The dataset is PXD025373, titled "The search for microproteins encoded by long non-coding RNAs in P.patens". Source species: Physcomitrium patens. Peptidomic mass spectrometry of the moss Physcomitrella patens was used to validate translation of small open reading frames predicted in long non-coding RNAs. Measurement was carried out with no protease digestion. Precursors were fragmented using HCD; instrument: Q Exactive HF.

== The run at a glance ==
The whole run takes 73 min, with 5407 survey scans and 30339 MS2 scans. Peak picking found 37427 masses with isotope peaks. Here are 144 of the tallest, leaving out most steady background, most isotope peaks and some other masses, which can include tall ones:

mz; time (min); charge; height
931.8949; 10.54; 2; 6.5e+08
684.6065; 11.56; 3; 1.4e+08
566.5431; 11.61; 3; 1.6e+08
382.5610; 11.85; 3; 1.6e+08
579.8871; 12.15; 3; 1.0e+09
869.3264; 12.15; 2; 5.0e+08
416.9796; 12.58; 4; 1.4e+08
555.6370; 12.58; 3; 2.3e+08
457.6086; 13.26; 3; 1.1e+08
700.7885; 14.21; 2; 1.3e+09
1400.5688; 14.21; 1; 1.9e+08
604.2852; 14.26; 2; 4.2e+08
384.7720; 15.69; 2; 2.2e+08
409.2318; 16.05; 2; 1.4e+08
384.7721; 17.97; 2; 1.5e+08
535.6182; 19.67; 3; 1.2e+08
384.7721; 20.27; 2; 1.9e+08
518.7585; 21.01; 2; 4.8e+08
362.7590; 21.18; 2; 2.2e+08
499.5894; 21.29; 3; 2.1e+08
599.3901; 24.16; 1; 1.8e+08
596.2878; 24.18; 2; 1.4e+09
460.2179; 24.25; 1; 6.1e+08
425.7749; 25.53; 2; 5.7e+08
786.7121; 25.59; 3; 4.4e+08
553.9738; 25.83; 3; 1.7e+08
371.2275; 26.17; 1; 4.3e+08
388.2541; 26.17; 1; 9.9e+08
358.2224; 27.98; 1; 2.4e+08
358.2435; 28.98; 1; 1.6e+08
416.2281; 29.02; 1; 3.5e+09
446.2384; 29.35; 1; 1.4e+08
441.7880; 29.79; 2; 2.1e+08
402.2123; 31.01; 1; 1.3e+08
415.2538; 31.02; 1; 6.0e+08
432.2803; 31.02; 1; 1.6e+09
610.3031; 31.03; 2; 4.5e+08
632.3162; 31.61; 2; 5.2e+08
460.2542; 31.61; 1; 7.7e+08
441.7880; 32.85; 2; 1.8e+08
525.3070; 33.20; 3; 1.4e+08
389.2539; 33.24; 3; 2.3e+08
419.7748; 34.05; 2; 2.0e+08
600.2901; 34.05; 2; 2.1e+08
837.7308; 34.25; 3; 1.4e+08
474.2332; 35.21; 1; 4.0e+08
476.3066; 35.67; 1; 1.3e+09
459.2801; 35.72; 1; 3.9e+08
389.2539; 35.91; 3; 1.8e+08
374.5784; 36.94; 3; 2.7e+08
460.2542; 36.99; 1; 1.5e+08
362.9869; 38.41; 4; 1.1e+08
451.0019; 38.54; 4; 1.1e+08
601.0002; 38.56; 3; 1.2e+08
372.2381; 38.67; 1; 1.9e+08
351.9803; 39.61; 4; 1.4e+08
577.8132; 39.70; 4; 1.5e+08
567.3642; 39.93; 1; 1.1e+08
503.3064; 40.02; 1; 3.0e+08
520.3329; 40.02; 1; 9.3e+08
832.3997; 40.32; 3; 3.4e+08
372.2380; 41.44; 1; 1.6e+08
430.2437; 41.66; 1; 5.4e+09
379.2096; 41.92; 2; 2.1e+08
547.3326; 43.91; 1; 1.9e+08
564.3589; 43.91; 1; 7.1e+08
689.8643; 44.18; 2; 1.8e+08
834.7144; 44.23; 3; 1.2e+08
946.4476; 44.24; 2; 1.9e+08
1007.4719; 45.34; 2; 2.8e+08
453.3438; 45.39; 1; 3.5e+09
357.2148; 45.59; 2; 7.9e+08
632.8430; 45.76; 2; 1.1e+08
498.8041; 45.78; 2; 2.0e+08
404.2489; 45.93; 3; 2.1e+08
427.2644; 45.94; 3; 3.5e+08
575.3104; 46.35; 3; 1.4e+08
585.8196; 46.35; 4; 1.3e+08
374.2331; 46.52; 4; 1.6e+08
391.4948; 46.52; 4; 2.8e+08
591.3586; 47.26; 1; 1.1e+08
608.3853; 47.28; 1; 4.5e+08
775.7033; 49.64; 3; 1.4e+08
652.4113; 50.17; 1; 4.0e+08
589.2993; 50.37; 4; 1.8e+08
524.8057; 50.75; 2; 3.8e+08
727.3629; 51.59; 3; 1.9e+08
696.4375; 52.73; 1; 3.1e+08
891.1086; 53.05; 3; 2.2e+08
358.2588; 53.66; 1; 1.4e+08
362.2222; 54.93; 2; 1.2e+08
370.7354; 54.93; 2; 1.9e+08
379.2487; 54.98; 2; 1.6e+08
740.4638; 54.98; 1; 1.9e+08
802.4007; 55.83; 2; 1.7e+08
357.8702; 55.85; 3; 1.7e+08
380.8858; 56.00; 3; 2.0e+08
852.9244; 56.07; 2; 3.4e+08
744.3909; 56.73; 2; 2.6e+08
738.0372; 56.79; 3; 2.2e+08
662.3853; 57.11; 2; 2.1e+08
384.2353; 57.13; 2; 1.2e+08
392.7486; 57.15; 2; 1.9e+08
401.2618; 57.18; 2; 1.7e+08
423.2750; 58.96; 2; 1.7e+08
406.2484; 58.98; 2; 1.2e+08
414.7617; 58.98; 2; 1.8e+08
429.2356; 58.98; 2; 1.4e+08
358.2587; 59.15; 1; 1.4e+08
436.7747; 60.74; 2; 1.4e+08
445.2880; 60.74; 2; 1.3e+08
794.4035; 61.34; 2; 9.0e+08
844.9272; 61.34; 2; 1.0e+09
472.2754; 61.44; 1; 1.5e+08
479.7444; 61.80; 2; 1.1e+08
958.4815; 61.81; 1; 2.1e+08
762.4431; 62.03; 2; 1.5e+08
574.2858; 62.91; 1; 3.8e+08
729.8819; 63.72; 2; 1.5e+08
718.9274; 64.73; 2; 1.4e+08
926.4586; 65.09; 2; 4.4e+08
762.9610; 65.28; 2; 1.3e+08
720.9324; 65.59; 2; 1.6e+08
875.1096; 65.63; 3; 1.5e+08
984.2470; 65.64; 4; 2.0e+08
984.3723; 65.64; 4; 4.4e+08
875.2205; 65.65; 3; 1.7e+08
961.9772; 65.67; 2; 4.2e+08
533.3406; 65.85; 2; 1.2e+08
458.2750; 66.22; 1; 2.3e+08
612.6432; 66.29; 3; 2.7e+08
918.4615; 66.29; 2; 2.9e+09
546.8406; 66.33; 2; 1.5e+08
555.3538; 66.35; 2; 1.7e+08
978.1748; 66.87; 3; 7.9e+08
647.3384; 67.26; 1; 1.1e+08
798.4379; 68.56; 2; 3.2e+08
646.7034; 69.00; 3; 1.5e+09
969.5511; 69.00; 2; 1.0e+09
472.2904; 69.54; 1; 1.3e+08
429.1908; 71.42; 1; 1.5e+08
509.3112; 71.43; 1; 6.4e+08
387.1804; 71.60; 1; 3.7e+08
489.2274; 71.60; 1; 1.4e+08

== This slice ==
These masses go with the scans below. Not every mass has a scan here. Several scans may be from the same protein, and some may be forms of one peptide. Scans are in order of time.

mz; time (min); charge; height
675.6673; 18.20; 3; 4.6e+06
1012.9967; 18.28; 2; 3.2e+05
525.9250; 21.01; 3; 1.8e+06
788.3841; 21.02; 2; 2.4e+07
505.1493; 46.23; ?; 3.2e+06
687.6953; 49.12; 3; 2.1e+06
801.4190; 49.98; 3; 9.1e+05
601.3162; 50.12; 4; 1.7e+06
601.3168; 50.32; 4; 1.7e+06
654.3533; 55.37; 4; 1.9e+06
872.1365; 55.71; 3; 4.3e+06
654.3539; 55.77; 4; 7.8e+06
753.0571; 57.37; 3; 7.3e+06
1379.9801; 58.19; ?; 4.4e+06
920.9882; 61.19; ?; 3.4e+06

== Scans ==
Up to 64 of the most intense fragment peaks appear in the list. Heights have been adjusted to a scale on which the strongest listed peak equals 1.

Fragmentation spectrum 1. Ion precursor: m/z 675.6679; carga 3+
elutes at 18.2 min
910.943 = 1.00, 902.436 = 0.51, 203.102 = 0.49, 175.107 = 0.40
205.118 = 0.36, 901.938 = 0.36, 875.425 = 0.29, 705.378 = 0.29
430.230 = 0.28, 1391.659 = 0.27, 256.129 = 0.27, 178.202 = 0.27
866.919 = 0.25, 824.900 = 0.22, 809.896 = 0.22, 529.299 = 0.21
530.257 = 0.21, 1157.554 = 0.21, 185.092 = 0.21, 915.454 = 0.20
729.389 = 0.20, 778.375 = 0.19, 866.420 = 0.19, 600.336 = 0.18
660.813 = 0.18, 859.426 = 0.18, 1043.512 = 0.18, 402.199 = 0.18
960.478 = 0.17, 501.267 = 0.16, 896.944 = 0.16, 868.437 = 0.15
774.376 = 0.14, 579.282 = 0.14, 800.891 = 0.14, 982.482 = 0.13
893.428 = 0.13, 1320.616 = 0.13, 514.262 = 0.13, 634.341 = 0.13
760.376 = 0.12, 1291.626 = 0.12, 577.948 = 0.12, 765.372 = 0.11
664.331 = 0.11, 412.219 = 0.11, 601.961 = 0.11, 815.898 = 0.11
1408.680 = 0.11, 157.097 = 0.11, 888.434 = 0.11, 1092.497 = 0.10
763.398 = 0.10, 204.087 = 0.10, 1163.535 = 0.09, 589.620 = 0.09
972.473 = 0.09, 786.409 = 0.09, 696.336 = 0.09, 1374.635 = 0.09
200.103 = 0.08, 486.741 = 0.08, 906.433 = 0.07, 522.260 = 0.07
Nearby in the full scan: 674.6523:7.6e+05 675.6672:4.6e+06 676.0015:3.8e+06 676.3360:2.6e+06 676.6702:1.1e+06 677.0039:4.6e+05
Peptide: TTAQQKAGEGANYAKETAVS
Assignment confidence: 99%
Other contenders: n/a
From: Uncharacterized protein (LOC112280824, A9TMN8)
Annotation: 205.118 is y2, 634.341 is y6, 705.378 is y7, 868.437 is y8, 982.482 is y9, 203.102 is b2, 402.199 is b4, 530.257 is b5, 729.389 is b7, 786.409 is b8, 915.454 is b9, 972.473 is b10, 486.741 is b10++, 1043.512 is b11, 522.260 is b11++, 1157.554 is b12, 579.282 is b12++, 1320.616 is b13, 660.813 is b13++, 1391.659 is b14, 696.336 is b14++, 760.376 is b15++, 824.900 is b16++, 875.425 is b17++, 910.943 is b18++, 960.478 is b19++, 185.092 is b2-H2O, 256.129 is b3-H2O, 1374.635 is b14-NH3, 815.898 is b16-H2O++, 866.420 is b17-H2O++, 866.919 is b17-NH3++, 901.938 is b18-H2O++, 902.436 is b18-NH3++, 175.107 is a2, 200.103 is int(AQ), 430.230 is int(AKET)

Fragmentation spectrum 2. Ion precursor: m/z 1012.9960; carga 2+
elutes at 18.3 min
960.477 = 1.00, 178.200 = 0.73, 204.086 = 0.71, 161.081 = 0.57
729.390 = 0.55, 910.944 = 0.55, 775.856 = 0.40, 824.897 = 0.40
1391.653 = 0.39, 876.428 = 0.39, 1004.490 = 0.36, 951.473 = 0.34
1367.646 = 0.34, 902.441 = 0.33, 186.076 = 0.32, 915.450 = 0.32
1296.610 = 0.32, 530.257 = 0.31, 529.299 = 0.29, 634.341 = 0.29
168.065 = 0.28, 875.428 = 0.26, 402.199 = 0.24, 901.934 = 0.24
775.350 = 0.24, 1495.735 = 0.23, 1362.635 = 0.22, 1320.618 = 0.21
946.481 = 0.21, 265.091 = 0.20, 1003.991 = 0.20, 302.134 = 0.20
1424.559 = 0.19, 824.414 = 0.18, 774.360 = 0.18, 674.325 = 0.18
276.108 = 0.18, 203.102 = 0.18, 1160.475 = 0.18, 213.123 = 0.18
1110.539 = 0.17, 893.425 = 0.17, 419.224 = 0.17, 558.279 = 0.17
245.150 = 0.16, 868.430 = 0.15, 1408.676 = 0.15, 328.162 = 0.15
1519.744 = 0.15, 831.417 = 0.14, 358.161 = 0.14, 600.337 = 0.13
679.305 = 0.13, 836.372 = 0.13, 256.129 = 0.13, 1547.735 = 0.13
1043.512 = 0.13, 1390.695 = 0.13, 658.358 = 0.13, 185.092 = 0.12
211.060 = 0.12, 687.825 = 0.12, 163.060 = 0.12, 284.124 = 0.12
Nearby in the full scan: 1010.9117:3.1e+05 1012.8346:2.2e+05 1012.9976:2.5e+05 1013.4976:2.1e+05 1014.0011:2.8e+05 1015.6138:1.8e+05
Same neutral mass as scan 1, in a different charge state and at about the same time. Recurring here: that scan's b11, b13, b14, b16++, b17++, b18++, b19++ and y6.
Peptide: TTAQQKAGEGANYAKETAVS
Assignment confidence: 99%
Other contenders: n/a
From: Uncharacterized protein (LOC112280824, A9TMN8)
Annotation: 634.341 is y6, 1110.539 is y11, 1296.610 is y13, 1367.646 is y14, 1495.735 is y15, 876.428 is y17++, 203.102 is b2, 402.199 is b4, 530.257 is b5, 658.358 is b6, 729.390 is b7, 915.450 is b9, 1043.512 is b11, 1320.618 is b13, 1391.653 is b14, 1519.744 is b15, 824.897 is b16++, 875.428 is b17++, 910.944 is b18++, 960.477 is b19++, 185.092 is b2-H2O, 256.129 is b3-H2O, 687.825 is b14-NH3++, 901.934 is b18-H2O++, 951.473 is b19-H2O++, 1003.991 is parent-H2O++, 1004.490 is parent-NH3++, 284.124 is int(ETA-H2O), 302.134 is int(ETA), 328.162 is int(AQQ), 902.441 is b18-H2O++ iso1

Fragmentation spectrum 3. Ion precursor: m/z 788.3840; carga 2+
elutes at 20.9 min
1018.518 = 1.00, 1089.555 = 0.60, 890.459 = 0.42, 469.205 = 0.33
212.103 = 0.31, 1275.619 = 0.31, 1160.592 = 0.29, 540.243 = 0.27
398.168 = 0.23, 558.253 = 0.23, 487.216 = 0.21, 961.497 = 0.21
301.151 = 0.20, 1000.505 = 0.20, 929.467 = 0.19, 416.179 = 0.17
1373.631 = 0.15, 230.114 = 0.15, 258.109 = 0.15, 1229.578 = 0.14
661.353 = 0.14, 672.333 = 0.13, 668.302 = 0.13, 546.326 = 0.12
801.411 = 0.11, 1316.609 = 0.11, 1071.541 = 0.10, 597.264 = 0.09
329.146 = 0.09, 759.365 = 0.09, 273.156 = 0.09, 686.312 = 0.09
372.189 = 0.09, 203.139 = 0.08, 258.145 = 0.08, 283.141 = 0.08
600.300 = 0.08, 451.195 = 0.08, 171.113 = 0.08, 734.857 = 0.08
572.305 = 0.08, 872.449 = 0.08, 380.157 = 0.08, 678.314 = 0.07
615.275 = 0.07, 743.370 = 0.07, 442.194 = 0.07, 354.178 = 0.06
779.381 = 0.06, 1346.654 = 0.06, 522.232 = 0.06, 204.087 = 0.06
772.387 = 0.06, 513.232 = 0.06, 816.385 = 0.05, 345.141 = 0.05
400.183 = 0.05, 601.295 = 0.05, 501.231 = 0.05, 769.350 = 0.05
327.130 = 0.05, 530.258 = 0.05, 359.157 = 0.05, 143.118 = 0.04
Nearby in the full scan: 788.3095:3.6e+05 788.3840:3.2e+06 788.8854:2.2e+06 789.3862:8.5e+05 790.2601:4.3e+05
Peptide: GTAADAAGATQDKASGLA
Assignment confidence: 99%
Other contenders: n/a
From: Uncharacterized protein (LOC112280824, A9TMN8)
Annotation: 203.139 is y2, 546.326 is y6, 661.353 is y7, 890.459 is y9, 961.497 is y10, 1018.518 is y11, 1089.555 is y12, 1160.592 is y13, 1275.619 is y14, 1346.654 is y15, 230.114 is b3, 301.151 is b4, 416.179 is b5, 487.216 is b6, 558.253 is b7, 615.275 is b8, 686.312 is b9, 1229.578 is b14, 1316.609 is b15, 1373.631 is b16, 772.387 is y8-NH3, 872.449 is y9-H2O, 1000.505 is y11-H2O, 1071.541 is y12-H2O, 212.103 is b3-H2O, 283.141 is b4-H2O, 398.168 is b5-H2O, 469.205 is b6-H2O, 540.243 is b7-H2O, 597.264 is b8-H2O, 668.302 is b9-H2O, 769.350 is b10-H2O, 678.314 is b16-H2O++, 734.857 is b17-H2O++, 273.156 is a4, 530.258 is a7, 779.381 is parent-H2O++, 143.118 is int(GL-CO), 171.113 is int(GL), 258.109 is int(AAD), 258.145 is int(SGL), 327.130 is int(TQD-H2O), 329.146 is int(AADA), 345.141 is int(TQD), 359.157 is int(TAAD), 372.189 is int(QDK)

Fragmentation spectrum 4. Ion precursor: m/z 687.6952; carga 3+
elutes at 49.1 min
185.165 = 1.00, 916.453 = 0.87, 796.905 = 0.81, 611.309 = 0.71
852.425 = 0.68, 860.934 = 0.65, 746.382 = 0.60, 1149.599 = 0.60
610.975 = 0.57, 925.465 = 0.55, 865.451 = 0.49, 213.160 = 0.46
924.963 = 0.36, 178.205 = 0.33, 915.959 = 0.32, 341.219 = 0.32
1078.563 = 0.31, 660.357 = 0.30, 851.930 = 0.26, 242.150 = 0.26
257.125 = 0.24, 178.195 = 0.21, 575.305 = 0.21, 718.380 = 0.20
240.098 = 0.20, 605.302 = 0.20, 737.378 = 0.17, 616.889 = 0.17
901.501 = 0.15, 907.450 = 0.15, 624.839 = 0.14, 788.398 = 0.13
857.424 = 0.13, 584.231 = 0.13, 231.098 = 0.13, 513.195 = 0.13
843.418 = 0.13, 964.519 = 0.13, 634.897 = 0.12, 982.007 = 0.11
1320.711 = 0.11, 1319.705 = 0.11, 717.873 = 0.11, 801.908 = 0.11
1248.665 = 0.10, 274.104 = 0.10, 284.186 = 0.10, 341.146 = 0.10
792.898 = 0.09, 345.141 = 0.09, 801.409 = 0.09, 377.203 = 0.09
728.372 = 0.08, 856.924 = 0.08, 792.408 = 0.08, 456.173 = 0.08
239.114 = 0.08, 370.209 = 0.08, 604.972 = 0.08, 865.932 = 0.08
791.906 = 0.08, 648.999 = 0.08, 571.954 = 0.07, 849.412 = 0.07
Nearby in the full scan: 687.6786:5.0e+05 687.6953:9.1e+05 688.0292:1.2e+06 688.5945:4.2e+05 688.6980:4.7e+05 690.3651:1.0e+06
Peptide: VLQQTGDAVANVFNRAKET
Assignment confidence: 99%
Other contenders: n/a
From: Uncharacterized protein (LOC112280824, A9TMN8)
Annotation: 377.203 is y3, 718.380 is y6, 865.451 is y7, 964.519 is y8, 1078.563 is y9, 1149.599 is y10, 575.305 is y10++, 1248.665 is y11, 624.839 is y11++, 1319.705 is y12, 660.357 is y12++, 717.873 is y13++, 746.382 is y14++, 796.905 is y15++, 860.934 is y16++, 924.963 is y17++, 213.160 is b2, 341.219 is b3, 231.098 is y2-H2O, 737.378 is y14-H2O++, 788.398 is y15-NH3++, 851.930 is y16-H2O++, 852.425 is y16-NH3++, 915.959 is y17-H2O++, 916.453 is y17-NH3++, 185.165 is a2, 242.150 is int(LQ), 257.125 is int(QQ), 274.104 is int(TGD), 345.141 is int(TGDA), 370.209 is int(LQQ), 925.465 is y17++ iso1, 1320.711 is y12 iso1

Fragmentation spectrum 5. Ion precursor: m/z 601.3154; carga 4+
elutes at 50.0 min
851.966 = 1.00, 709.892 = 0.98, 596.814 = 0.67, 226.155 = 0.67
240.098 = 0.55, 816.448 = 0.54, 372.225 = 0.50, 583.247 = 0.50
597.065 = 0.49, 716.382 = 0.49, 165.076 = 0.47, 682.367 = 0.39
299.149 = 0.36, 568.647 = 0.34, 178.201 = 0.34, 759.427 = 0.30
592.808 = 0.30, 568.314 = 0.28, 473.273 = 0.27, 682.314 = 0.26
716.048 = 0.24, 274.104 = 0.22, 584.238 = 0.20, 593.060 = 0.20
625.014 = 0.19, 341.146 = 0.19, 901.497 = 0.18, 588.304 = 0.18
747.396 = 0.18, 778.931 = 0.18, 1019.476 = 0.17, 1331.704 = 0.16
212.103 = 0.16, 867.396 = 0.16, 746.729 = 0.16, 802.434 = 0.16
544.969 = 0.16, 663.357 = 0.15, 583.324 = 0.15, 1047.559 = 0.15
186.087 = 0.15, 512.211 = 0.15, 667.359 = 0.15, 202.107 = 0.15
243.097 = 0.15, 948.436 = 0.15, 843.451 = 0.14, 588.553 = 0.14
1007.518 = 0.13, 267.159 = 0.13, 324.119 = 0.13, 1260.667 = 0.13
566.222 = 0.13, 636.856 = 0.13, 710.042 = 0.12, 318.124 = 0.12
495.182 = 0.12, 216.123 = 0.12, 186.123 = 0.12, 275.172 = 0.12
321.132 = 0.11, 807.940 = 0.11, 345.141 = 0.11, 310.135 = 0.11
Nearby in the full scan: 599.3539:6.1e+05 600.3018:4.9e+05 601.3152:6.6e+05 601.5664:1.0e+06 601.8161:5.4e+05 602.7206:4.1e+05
Peptide: QQTGDAVANVFNRAKETVTPKQ
Assignment confidence: 99%
Other contenders: n/a
From: Uncharacterized protein (LOC112280824, A9TMN8)
Annotation: 275.172 is y2, 372.225 is y3, 473.273 is y4, 802.434 is y7, 709.892 is y12++, 759.427 is y13++, 816.448 is y14++, 851.966 is y15++, 568.314 is y15+++, 901.497 is y16++, 625.014 is y17+++, 663.357 is y18+++, 682.367 is y19+++, 716.048 is y20+++, 807.940 is y14-NH3++, 843.451 is y15-NH3++, 240.098 is b2-NH3, 341.146 is b3-NH3, 512.211 is b5-H2O, 583.247 is b6-H2O, 584.238 is b6-NH3, 682.314 is b7-H2O, 867.396 is b9-H2O, 596.814 is parent-H2O++++, 597.065 is parent-NH3++++, 186.087 is int(AN), 226.155 is int(PK), 274.104 is int(TGD), 345.141 is int(TGDA), 568.647 is y15+++ iso1, 716.382 is y20+++ iso1

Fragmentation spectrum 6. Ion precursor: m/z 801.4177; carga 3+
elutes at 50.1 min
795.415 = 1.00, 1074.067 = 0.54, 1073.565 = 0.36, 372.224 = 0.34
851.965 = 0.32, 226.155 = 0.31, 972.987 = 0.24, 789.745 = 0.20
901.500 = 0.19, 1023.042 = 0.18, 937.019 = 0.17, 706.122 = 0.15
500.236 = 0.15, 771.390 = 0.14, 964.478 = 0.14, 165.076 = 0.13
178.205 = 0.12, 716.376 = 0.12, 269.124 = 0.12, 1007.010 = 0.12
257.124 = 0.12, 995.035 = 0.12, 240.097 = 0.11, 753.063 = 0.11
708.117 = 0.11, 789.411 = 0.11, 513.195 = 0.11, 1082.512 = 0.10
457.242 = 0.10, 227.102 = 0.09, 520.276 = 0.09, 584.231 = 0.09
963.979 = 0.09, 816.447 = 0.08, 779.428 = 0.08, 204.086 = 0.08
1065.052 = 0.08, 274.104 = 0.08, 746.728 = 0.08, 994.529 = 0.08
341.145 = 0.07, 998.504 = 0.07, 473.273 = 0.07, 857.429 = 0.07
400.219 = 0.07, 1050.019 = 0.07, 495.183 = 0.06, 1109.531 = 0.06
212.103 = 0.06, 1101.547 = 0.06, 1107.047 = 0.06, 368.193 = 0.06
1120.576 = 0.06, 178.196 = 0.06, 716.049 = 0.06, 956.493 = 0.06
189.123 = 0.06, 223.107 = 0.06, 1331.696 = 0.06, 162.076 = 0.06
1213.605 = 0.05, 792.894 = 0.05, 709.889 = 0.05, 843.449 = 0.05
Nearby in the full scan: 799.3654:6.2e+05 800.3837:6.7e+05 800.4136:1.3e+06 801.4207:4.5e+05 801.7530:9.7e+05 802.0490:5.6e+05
Same neutral mass as scan 5, at another charge and at about the same time. Shared peaks include that scan's y3, y4, y12++, y14++, y15++, y16++ and y20+++.
Peptide: QQTGDAVANVFNRAKETVTPKQ
Assignment confidence: 90%
Other contenders: n/a
From: Uncharacterized protein (LOC112280824, A9TMN8)
Annotation: 372.224 is y3, 473.273 is y4, 709.889 is y12++, 816.447 is y14++, 851.965 is y15++, 901.500 is y16++, 937.019 is y17++, 994.529 is y18++, 1023.042 is y19++, 1073.565 is y20++, 716.049 is y20+++, 257.124 is b2, 843.449 is y15-NH3++, 1065.052 is y20-NH3++, 240.097 is b2-NH3, 341.145 is b3-NH3, 513.195 is b5-NH3, 584.231 is b6-NH3, 956.493 is b18-H2O++, 1007.010 is b19-H2O++, 795.415 is parent-H2O+++, 226.155 is int(PK), 274.104 is int(TGD), 995.035 is y18++ iso1, 1074.067 is y20++ iso1

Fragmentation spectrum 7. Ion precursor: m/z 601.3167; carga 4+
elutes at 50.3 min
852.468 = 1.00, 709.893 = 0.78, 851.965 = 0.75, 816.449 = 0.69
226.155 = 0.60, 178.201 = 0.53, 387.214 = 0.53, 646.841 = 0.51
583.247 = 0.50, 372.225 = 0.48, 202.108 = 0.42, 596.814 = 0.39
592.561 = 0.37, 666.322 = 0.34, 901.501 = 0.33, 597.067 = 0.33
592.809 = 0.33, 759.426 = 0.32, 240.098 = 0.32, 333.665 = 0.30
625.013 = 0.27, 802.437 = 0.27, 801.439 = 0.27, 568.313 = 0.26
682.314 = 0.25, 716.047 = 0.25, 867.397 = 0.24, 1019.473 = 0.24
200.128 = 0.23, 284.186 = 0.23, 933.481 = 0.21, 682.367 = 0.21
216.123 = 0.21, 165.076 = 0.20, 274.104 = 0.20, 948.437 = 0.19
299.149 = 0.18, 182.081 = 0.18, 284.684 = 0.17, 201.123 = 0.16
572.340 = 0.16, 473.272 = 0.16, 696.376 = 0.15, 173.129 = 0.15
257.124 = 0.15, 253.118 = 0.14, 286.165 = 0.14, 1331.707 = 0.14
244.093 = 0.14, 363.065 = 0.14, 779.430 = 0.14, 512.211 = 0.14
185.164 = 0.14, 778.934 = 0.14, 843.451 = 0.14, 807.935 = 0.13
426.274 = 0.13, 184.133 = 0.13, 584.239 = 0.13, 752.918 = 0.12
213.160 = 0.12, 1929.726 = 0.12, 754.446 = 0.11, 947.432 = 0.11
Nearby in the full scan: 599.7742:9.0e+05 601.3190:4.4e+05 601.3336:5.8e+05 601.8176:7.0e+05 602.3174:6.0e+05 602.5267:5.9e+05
The same precursor as scan 5 and at about the same time. Shared peaks include that scan's y13++, y14++, y15++, y15+++, y16++, y17+++, y19+++ and y20+++.
Peptide: QQTGDAVANVFNRAKETVTPKQ
Assignment confidence: 99%
Other contenders: n/a
From: Uncharacterized protein (LOC112280824, A9TMN8)
Annotation: 372.225 is y3, 473.272 is y4, 572.340 is y5, 802.437 is y7, 709.893 is y12++, 759.426 is y13++, 816.449 is y14++, 851.965 is y15++, 568.313 is y15+++, 901.501 is y16++, 625.013 is y17+++, 682.367 is y19+++, 716.047 is y20+++, 257.124 is b2, 807.935 is y14-NH3++, 843.451 is y15-NH3++, 240.098 is b2-NH3, 512.211 is b5-H2O, 583.247 is b6-H2O, 682.314 is b7-H2O, 867.397 is b9-H2O, 596.814 is parent-H2O++++, 173.129 is int(TV-CO), 201.123 is int(TV), 226.155 is int(PK), 244.093 is int(GDA), 274.104 is int(TGD), 426.274 is int(VTPK), 597.067 is parent-H2O++++ iso1, 852.468 is y15++ iso1

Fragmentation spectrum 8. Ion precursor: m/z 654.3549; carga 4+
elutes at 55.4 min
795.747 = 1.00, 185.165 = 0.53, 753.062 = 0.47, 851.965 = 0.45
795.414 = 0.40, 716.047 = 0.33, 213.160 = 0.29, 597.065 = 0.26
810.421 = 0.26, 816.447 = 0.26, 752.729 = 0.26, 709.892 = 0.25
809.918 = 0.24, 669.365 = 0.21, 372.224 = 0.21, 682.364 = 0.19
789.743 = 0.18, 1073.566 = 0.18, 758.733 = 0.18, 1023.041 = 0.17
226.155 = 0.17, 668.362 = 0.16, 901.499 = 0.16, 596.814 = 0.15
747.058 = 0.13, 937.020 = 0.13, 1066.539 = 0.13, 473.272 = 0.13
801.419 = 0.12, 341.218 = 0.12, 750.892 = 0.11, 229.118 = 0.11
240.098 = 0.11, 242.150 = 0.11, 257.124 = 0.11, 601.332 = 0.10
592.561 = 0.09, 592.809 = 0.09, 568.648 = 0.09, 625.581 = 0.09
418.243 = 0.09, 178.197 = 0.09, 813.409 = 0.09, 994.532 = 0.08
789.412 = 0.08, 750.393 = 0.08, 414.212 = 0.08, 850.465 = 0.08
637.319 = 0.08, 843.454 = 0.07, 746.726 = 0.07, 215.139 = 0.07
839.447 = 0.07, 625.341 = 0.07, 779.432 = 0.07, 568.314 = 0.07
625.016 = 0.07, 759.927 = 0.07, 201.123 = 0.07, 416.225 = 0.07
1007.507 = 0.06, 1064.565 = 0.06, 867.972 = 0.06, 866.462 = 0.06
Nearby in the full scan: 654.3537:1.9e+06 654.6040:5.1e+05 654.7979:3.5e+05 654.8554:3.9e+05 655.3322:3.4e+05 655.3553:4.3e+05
Compared with scan 7, the neutral mass is about 212.15 Da heavier. Shared peaks include scan 7's y12++, y14++, y15++, y15+++, y16++, y17+++, y19+++ and y20+++.
Peptide: VLQQTGDAVANVFNRAKETVTPKQ
Assignment confidence: 99%
Other contenders: n/a
From: Uncharacterized protein (LOC112280824, A9TMN8)
Annotation: 372.224 is y3, 473.272 is y4, 709.892 is y12++, 816.447 is y14++, 851.965 is y15++, 568.314 is y15+++, 901.499 is y16++, 601.332 is y16+++, 937.020 is y17++, 625.016 is y17+++, 994.532 is y18++, 1023.041 is y19++, 682.364 is y19+++, 1073.566 is y20++, 716.047 is y20+++, 758.733 is y21+++, 801.419 is y22+++, 213.160 is b2, 341.218 is b3, 813.409 is b8, 843.454 is y15-NH3++, 1064.565 is y20-H2O++, 185.165 is a2, 201.123 is int(TV), 226.155 is int(PK), 242.150 is int(LQ), 257.124 is int(QQ), 568.648 is y15+++ iso1

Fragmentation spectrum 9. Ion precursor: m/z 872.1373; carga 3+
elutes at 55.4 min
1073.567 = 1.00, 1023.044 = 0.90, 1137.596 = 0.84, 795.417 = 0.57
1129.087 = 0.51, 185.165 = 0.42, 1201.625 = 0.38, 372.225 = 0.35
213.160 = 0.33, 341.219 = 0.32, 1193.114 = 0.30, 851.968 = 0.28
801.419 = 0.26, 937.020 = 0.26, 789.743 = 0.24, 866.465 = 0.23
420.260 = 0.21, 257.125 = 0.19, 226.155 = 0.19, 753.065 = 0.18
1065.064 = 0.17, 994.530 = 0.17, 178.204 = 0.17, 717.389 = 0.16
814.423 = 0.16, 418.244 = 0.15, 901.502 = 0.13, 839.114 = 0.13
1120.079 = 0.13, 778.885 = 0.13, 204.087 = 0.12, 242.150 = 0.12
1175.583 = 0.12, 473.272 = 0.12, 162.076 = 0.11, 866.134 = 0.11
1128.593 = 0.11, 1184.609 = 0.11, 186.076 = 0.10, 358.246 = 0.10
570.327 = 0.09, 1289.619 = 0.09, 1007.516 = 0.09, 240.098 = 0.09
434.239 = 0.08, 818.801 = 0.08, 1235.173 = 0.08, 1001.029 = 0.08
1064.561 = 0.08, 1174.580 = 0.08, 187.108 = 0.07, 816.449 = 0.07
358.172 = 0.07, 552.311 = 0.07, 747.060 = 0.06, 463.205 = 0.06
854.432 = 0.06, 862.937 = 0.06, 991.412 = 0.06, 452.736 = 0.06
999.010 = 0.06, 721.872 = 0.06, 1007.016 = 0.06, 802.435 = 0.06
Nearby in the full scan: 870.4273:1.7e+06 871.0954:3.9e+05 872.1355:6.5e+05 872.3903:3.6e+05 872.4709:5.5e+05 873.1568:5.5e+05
Same neutral mass as scan 8, at another charge and at about the same time. Shared peaks include that scan's y14++, y15++, y16++, y17++, y18++, y19++, y20++ and y22+++.
Peptide: VLQQTGDAVANVFNRAKETVTPKQ
Assignment confidence: 99%
Other contenders: n/a
From: Uncharacterized protein (LOC112280824, A9TMN8)
Annotation: 372.225 is y3, 473.272 is y4, 802.435 is y7, 816.449 is y14++, 851.968 is y15++, 901.502 is y16++, 937.020 is y17++, 994.530 is y18++, 1023.044 is y19++, 1073.567 is y20++, 1137.596 is y21++, 1201.625 is y22++, 801.419 is y22+++, 839.114 is y23+++, 213.160 is b2, 341.219 is b3, 570.327 is b5, 1064.561 is y20-H2O++, 1065.064 is y20-NH3++, 1128.593 is y21-H2O++, 1129.087 is y21-NH3++, 1193.114 is y22-NH3++, 552.311 is b5-H2O, 185.165 is a2, 866.134 is parent-H2O+++, 866.465 is parent-NH3+++, 226.155 is int(PK), 242.150 is int(LQ), 257.125 is int(QQ), 358.172 is int(QQT)

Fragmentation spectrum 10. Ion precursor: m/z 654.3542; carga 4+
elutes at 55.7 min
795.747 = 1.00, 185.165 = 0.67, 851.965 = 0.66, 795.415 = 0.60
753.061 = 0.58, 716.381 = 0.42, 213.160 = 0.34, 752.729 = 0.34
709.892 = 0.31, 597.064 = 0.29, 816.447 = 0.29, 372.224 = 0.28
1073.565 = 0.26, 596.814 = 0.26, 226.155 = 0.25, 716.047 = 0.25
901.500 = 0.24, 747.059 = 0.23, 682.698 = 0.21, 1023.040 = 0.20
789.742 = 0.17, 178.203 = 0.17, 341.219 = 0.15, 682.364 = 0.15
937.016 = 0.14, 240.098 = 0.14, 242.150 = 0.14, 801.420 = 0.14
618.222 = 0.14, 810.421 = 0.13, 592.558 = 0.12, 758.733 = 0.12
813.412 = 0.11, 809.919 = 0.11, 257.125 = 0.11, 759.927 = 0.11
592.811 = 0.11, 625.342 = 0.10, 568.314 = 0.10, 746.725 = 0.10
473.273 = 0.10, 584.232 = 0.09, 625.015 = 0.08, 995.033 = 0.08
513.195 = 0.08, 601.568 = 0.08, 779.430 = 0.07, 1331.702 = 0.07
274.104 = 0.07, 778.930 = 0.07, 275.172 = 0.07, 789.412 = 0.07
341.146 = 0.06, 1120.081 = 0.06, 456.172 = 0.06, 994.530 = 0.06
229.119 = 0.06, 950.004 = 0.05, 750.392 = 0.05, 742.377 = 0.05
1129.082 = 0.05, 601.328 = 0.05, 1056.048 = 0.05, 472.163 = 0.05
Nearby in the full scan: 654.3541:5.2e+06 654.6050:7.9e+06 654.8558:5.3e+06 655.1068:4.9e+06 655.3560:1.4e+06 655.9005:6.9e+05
Same neutral mass as scan 9, at another charge and at about the same time. Shared peaks include that scan's y14++, y15++, y16++, y17++, y18++, y19++, y20++ and y22+++.
Peptide: VLQQTGDAVANVFNRAKETVTPKQ
Assignment confidence: 99%
Other contenders: n/a
From: Uncharacterized protein (LOC112280824, A9TMN8)
Annotation: 275.172 is y2, 372.224 is y3, 473.273 is y4, 709.892 is y12++, 816.447 is y14++, 851.965 is y15++, 568.314 is y15+++, 901.500 is y16++, 937.016 is y17++, 625.015 is y17+++, 994.530 is y18++, 1023.040 is y19++, 682.364 is y19+++, 1073.565 is y20++, 716.047 is y20+++, 758.733 is y21+++, 801.420 is y22+++, 213.160 is b2, 341.219 is b3, 742.377 is b7, 813.412 is b8, 1129.082 is y21-NH3++, 185.165 is a2, 226.155 is int(PK), 242.150 is int(LQ), 257.125 is int(QQ), 274.104 is int(TGD), 682.698 is y19+++ iso1, 716.381 is y20+++ iso1, 995.033 is y18++ iso1

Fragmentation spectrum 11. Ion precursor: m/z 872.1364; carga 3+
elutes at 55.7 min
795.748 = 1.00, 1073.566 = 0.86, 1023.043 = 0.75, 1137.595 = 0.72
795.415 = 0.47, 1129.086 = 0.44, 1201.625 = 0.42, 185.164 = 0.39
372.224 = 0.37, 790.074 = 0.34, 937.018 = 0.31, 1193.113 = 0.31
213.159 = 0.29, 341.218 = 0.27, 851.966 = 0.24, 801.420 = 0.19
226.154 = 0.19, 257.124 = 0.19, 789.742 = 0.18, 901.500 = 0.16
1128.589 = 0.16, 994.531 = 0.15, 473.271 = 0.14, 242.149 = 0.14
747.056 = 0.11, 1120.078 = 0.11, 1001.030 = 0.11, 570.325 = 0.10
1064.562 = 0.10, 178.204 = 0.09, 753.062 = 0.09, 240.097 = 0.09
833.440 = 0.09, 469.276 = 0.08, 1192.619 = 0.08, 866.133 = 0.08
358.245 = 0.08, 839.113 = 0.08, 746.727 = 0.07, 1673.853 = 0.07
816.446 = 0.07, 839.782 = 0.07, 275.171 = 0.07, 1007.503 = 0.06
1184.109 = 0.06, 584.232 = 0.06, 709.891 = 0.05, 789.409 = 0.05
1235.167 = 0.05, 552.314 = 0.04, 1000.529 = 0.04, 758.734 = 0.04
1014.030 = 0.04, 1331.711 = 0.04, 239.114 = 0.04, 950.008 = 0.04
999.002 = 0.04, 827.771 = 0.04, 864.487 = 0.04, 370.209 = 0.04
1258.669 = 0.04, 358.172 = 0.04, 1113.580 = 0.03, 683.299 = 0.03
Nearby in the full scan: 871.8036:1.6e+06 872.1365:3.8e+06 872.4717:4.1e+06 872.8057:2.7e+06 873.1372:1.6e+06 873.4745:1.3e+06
The same neutral mass as scan 10, at another charge and at about the same time. The peaks in common include scan 10's y15++, y16++, y17++, y18++, y19++, y20++, y21+++ and y22+++.
Peptide: VLQQTGDAVANVFNRAKETVTPKQ
Assignment confidence: 99%
Other contenders: n/a
From: Uncharacterized protein (LOC112280824, A9TMN8)
Annotation: 275.171 is y2, 372.224 is y3, 473.271 is y4, 709.891 is y12++, 816.446 is y14++, 851.966 is y15++, 901.500 is y16++, 937.018 is y17++, 994.531 is y18++, 1023.043 is y19++, 1073.566 is y20++, 1137.595 is y21++, 758.734 is y21+++, 1201.625 is y22++, 801.420 is y22+++, 839.113 is y23+++, 213.159 is b2, 341.218 is b3, 469.276 is b4, 570.325 is b5, 1014.030 is y19-H2O++, 1064.562 is y20-H2O++, 1128.589 is y21-H2O++, 1129.086 is y21-NH3++, 1192.619 is y22-H2O++, 1193.113 is y22-NH3++, 552.314 is b5-H2O, 1113.580 is b21-NH3++, 185.164 is a2, 866.133 is parent-H2O+++, 226.154 is int(PK), 242.149 is int(LQ), 257.124 is int(QQ), 358.172 is int(QQT), 370.209 is int(LQQ)

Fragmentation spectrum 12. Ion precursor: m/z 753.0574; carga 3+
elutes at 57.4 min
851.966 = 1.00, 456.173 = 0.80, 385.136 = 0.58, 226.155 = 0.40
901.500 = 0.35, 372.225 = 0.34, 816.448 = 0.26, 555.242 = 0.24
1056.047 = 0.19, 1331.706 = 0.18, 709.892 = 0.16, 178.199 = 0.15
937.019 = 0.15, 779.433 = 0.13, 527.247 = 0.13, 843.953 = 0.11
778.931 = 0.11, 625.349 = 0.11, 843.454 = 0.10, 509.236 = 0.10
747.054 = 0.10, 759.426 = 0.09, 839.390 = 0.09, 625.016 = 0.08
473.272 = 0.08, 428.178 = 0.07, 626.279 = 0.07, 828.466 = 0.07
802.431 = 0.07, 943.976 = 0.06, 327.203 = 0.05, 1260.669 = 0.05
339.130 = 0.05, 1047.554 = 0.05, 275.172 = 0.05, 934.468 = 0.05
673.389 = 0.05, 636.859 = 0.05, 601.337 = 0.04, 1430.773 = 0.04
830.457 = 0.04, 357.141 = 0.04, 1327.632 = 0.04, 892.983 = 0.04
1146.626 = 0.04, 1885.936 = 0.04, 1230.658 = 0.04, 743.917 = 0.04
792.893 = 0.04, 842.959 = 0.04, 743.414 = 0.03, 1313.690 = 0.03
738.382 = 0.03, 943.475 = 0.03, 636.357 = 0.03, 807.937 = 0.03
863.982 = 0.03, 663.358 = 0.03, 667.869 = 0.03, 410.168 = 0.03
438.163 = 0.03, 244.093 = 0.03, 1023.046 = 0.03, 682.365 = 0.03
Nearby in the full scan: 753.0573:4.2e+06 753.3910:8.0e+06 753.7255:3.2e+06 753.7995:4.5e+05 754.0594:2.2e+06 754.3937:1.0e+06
Relative to scan 6, the neutral mass is about 145.08 Da lighter. Shared peaks include that scan's y3, y4, y12++, y14++, y15++, y16++, y17++ and y19++.
Peptide: [Gln->pyro-Glu]-QTGDAVANVFNRAKETVTPKQ
Assignment confidence: 99%
Other contenders: n/a
From: Uncharacterized protein (LOC112280824, A9TMN8)
Annotation: 275.172 is y2, 372.225 is y3, 473.272 is y4, 673.389 is y6, 802.431 is y7, 636.357 is y11++, 709.892 is y12++, 759.426 is y13++, 816.448 is y14++, 851.966 is y15++, 901.500 is y16++, 937.019 is y17++, 663.358 is y18+++, 1023.046 is y19++, 682.365 is y19+++, 385.136 is b4, 456.173 is b5, 555.242 is b6, 626.279 is b7, 839.390 is b9, 1327.632 is b13, 792.893 is b15++, 1885.936 is b18, 943.475 is b18++, 1056.047 is b20++, 807.937 is y14-NH3++, 842.959 is y15-H2O++, 843.454 is y15-NH3++, 892.983 is y16-NH3++, 438.163 is b5-H2O, 934.468 is b18-H2O++, 357.141 is a4, 428.178 is a5, 527.247 is a6, 747.054 is parent-H2O+++, 226.155 is int(PK), 244.093 is int(GDA), 327.203 is int(TPK), 636.859 is y11++ iso1, 843.953 is y15-NH3++ iso1, 943.976 is b18++ iso1

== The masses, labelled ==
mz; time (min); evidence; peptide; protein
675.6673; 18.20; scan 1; TTAQQKAGEGANYAKETAVS; Uncharacterized protein (A9TMN8)
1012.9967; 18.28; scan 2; TTAQQKAGEGANYAKETAVS; Uncharacterized protein (A9TMN8)
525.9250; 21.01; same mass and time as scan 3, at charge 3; GTAADAAGATQDKASGLA; Uncharacterized protein (A9TMN8)
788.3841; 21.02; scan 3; GTAADAAGATQDKASGLA; Uncharacterized protein (A9TMN8)
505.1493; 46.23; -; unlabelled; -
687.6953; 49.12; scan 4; VLQQTGDAVANVFNRAKET; Uncharacterized protein (A9TMN8)
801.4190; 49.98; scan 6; QQTGDAVANVFNRAKETVTPKQ; Uncharacterized protein (A9TMN8)
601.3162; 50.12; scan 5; QQTGDAVANVFNRAKETVTPKQ; Uncharacterized protein (A9TMN8)
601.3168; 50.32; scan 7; QQTGDAVANVFNRAKETVTPKQ; Uncharacterized protein (A9TMN8)
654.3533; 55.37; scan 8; VLQQTGDAVANVFNRAKETVTPKQ; Uncharacterized protein (A9TMN8)
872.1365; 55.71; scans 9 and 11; VLQQTGDAVANVFNRAKETVTPKQ; Uncharacterized protein (A9TMN8)
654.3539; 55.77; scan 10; VLQQTGDAVANVFNRAKETVTPKQ; Uncharacterized protein (A9TMN8)
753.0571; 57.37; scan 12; [Gln->pyro-Glu]-QTGDAVANVFNRAKETVTPKQ; Uncharacterized protein (A9TMN8)
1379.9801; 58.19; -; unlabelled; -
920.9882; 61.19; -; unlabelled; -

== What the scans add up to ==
- Scans 1, 2, 3, 4, 5, 6, 7, 8, 9, 10, 11 and 12: 6 peptides of Uncharacterized protein (LOC112280824, A9TMN8). These scans cover residues 129-166 and 174-197 of its 197 residues.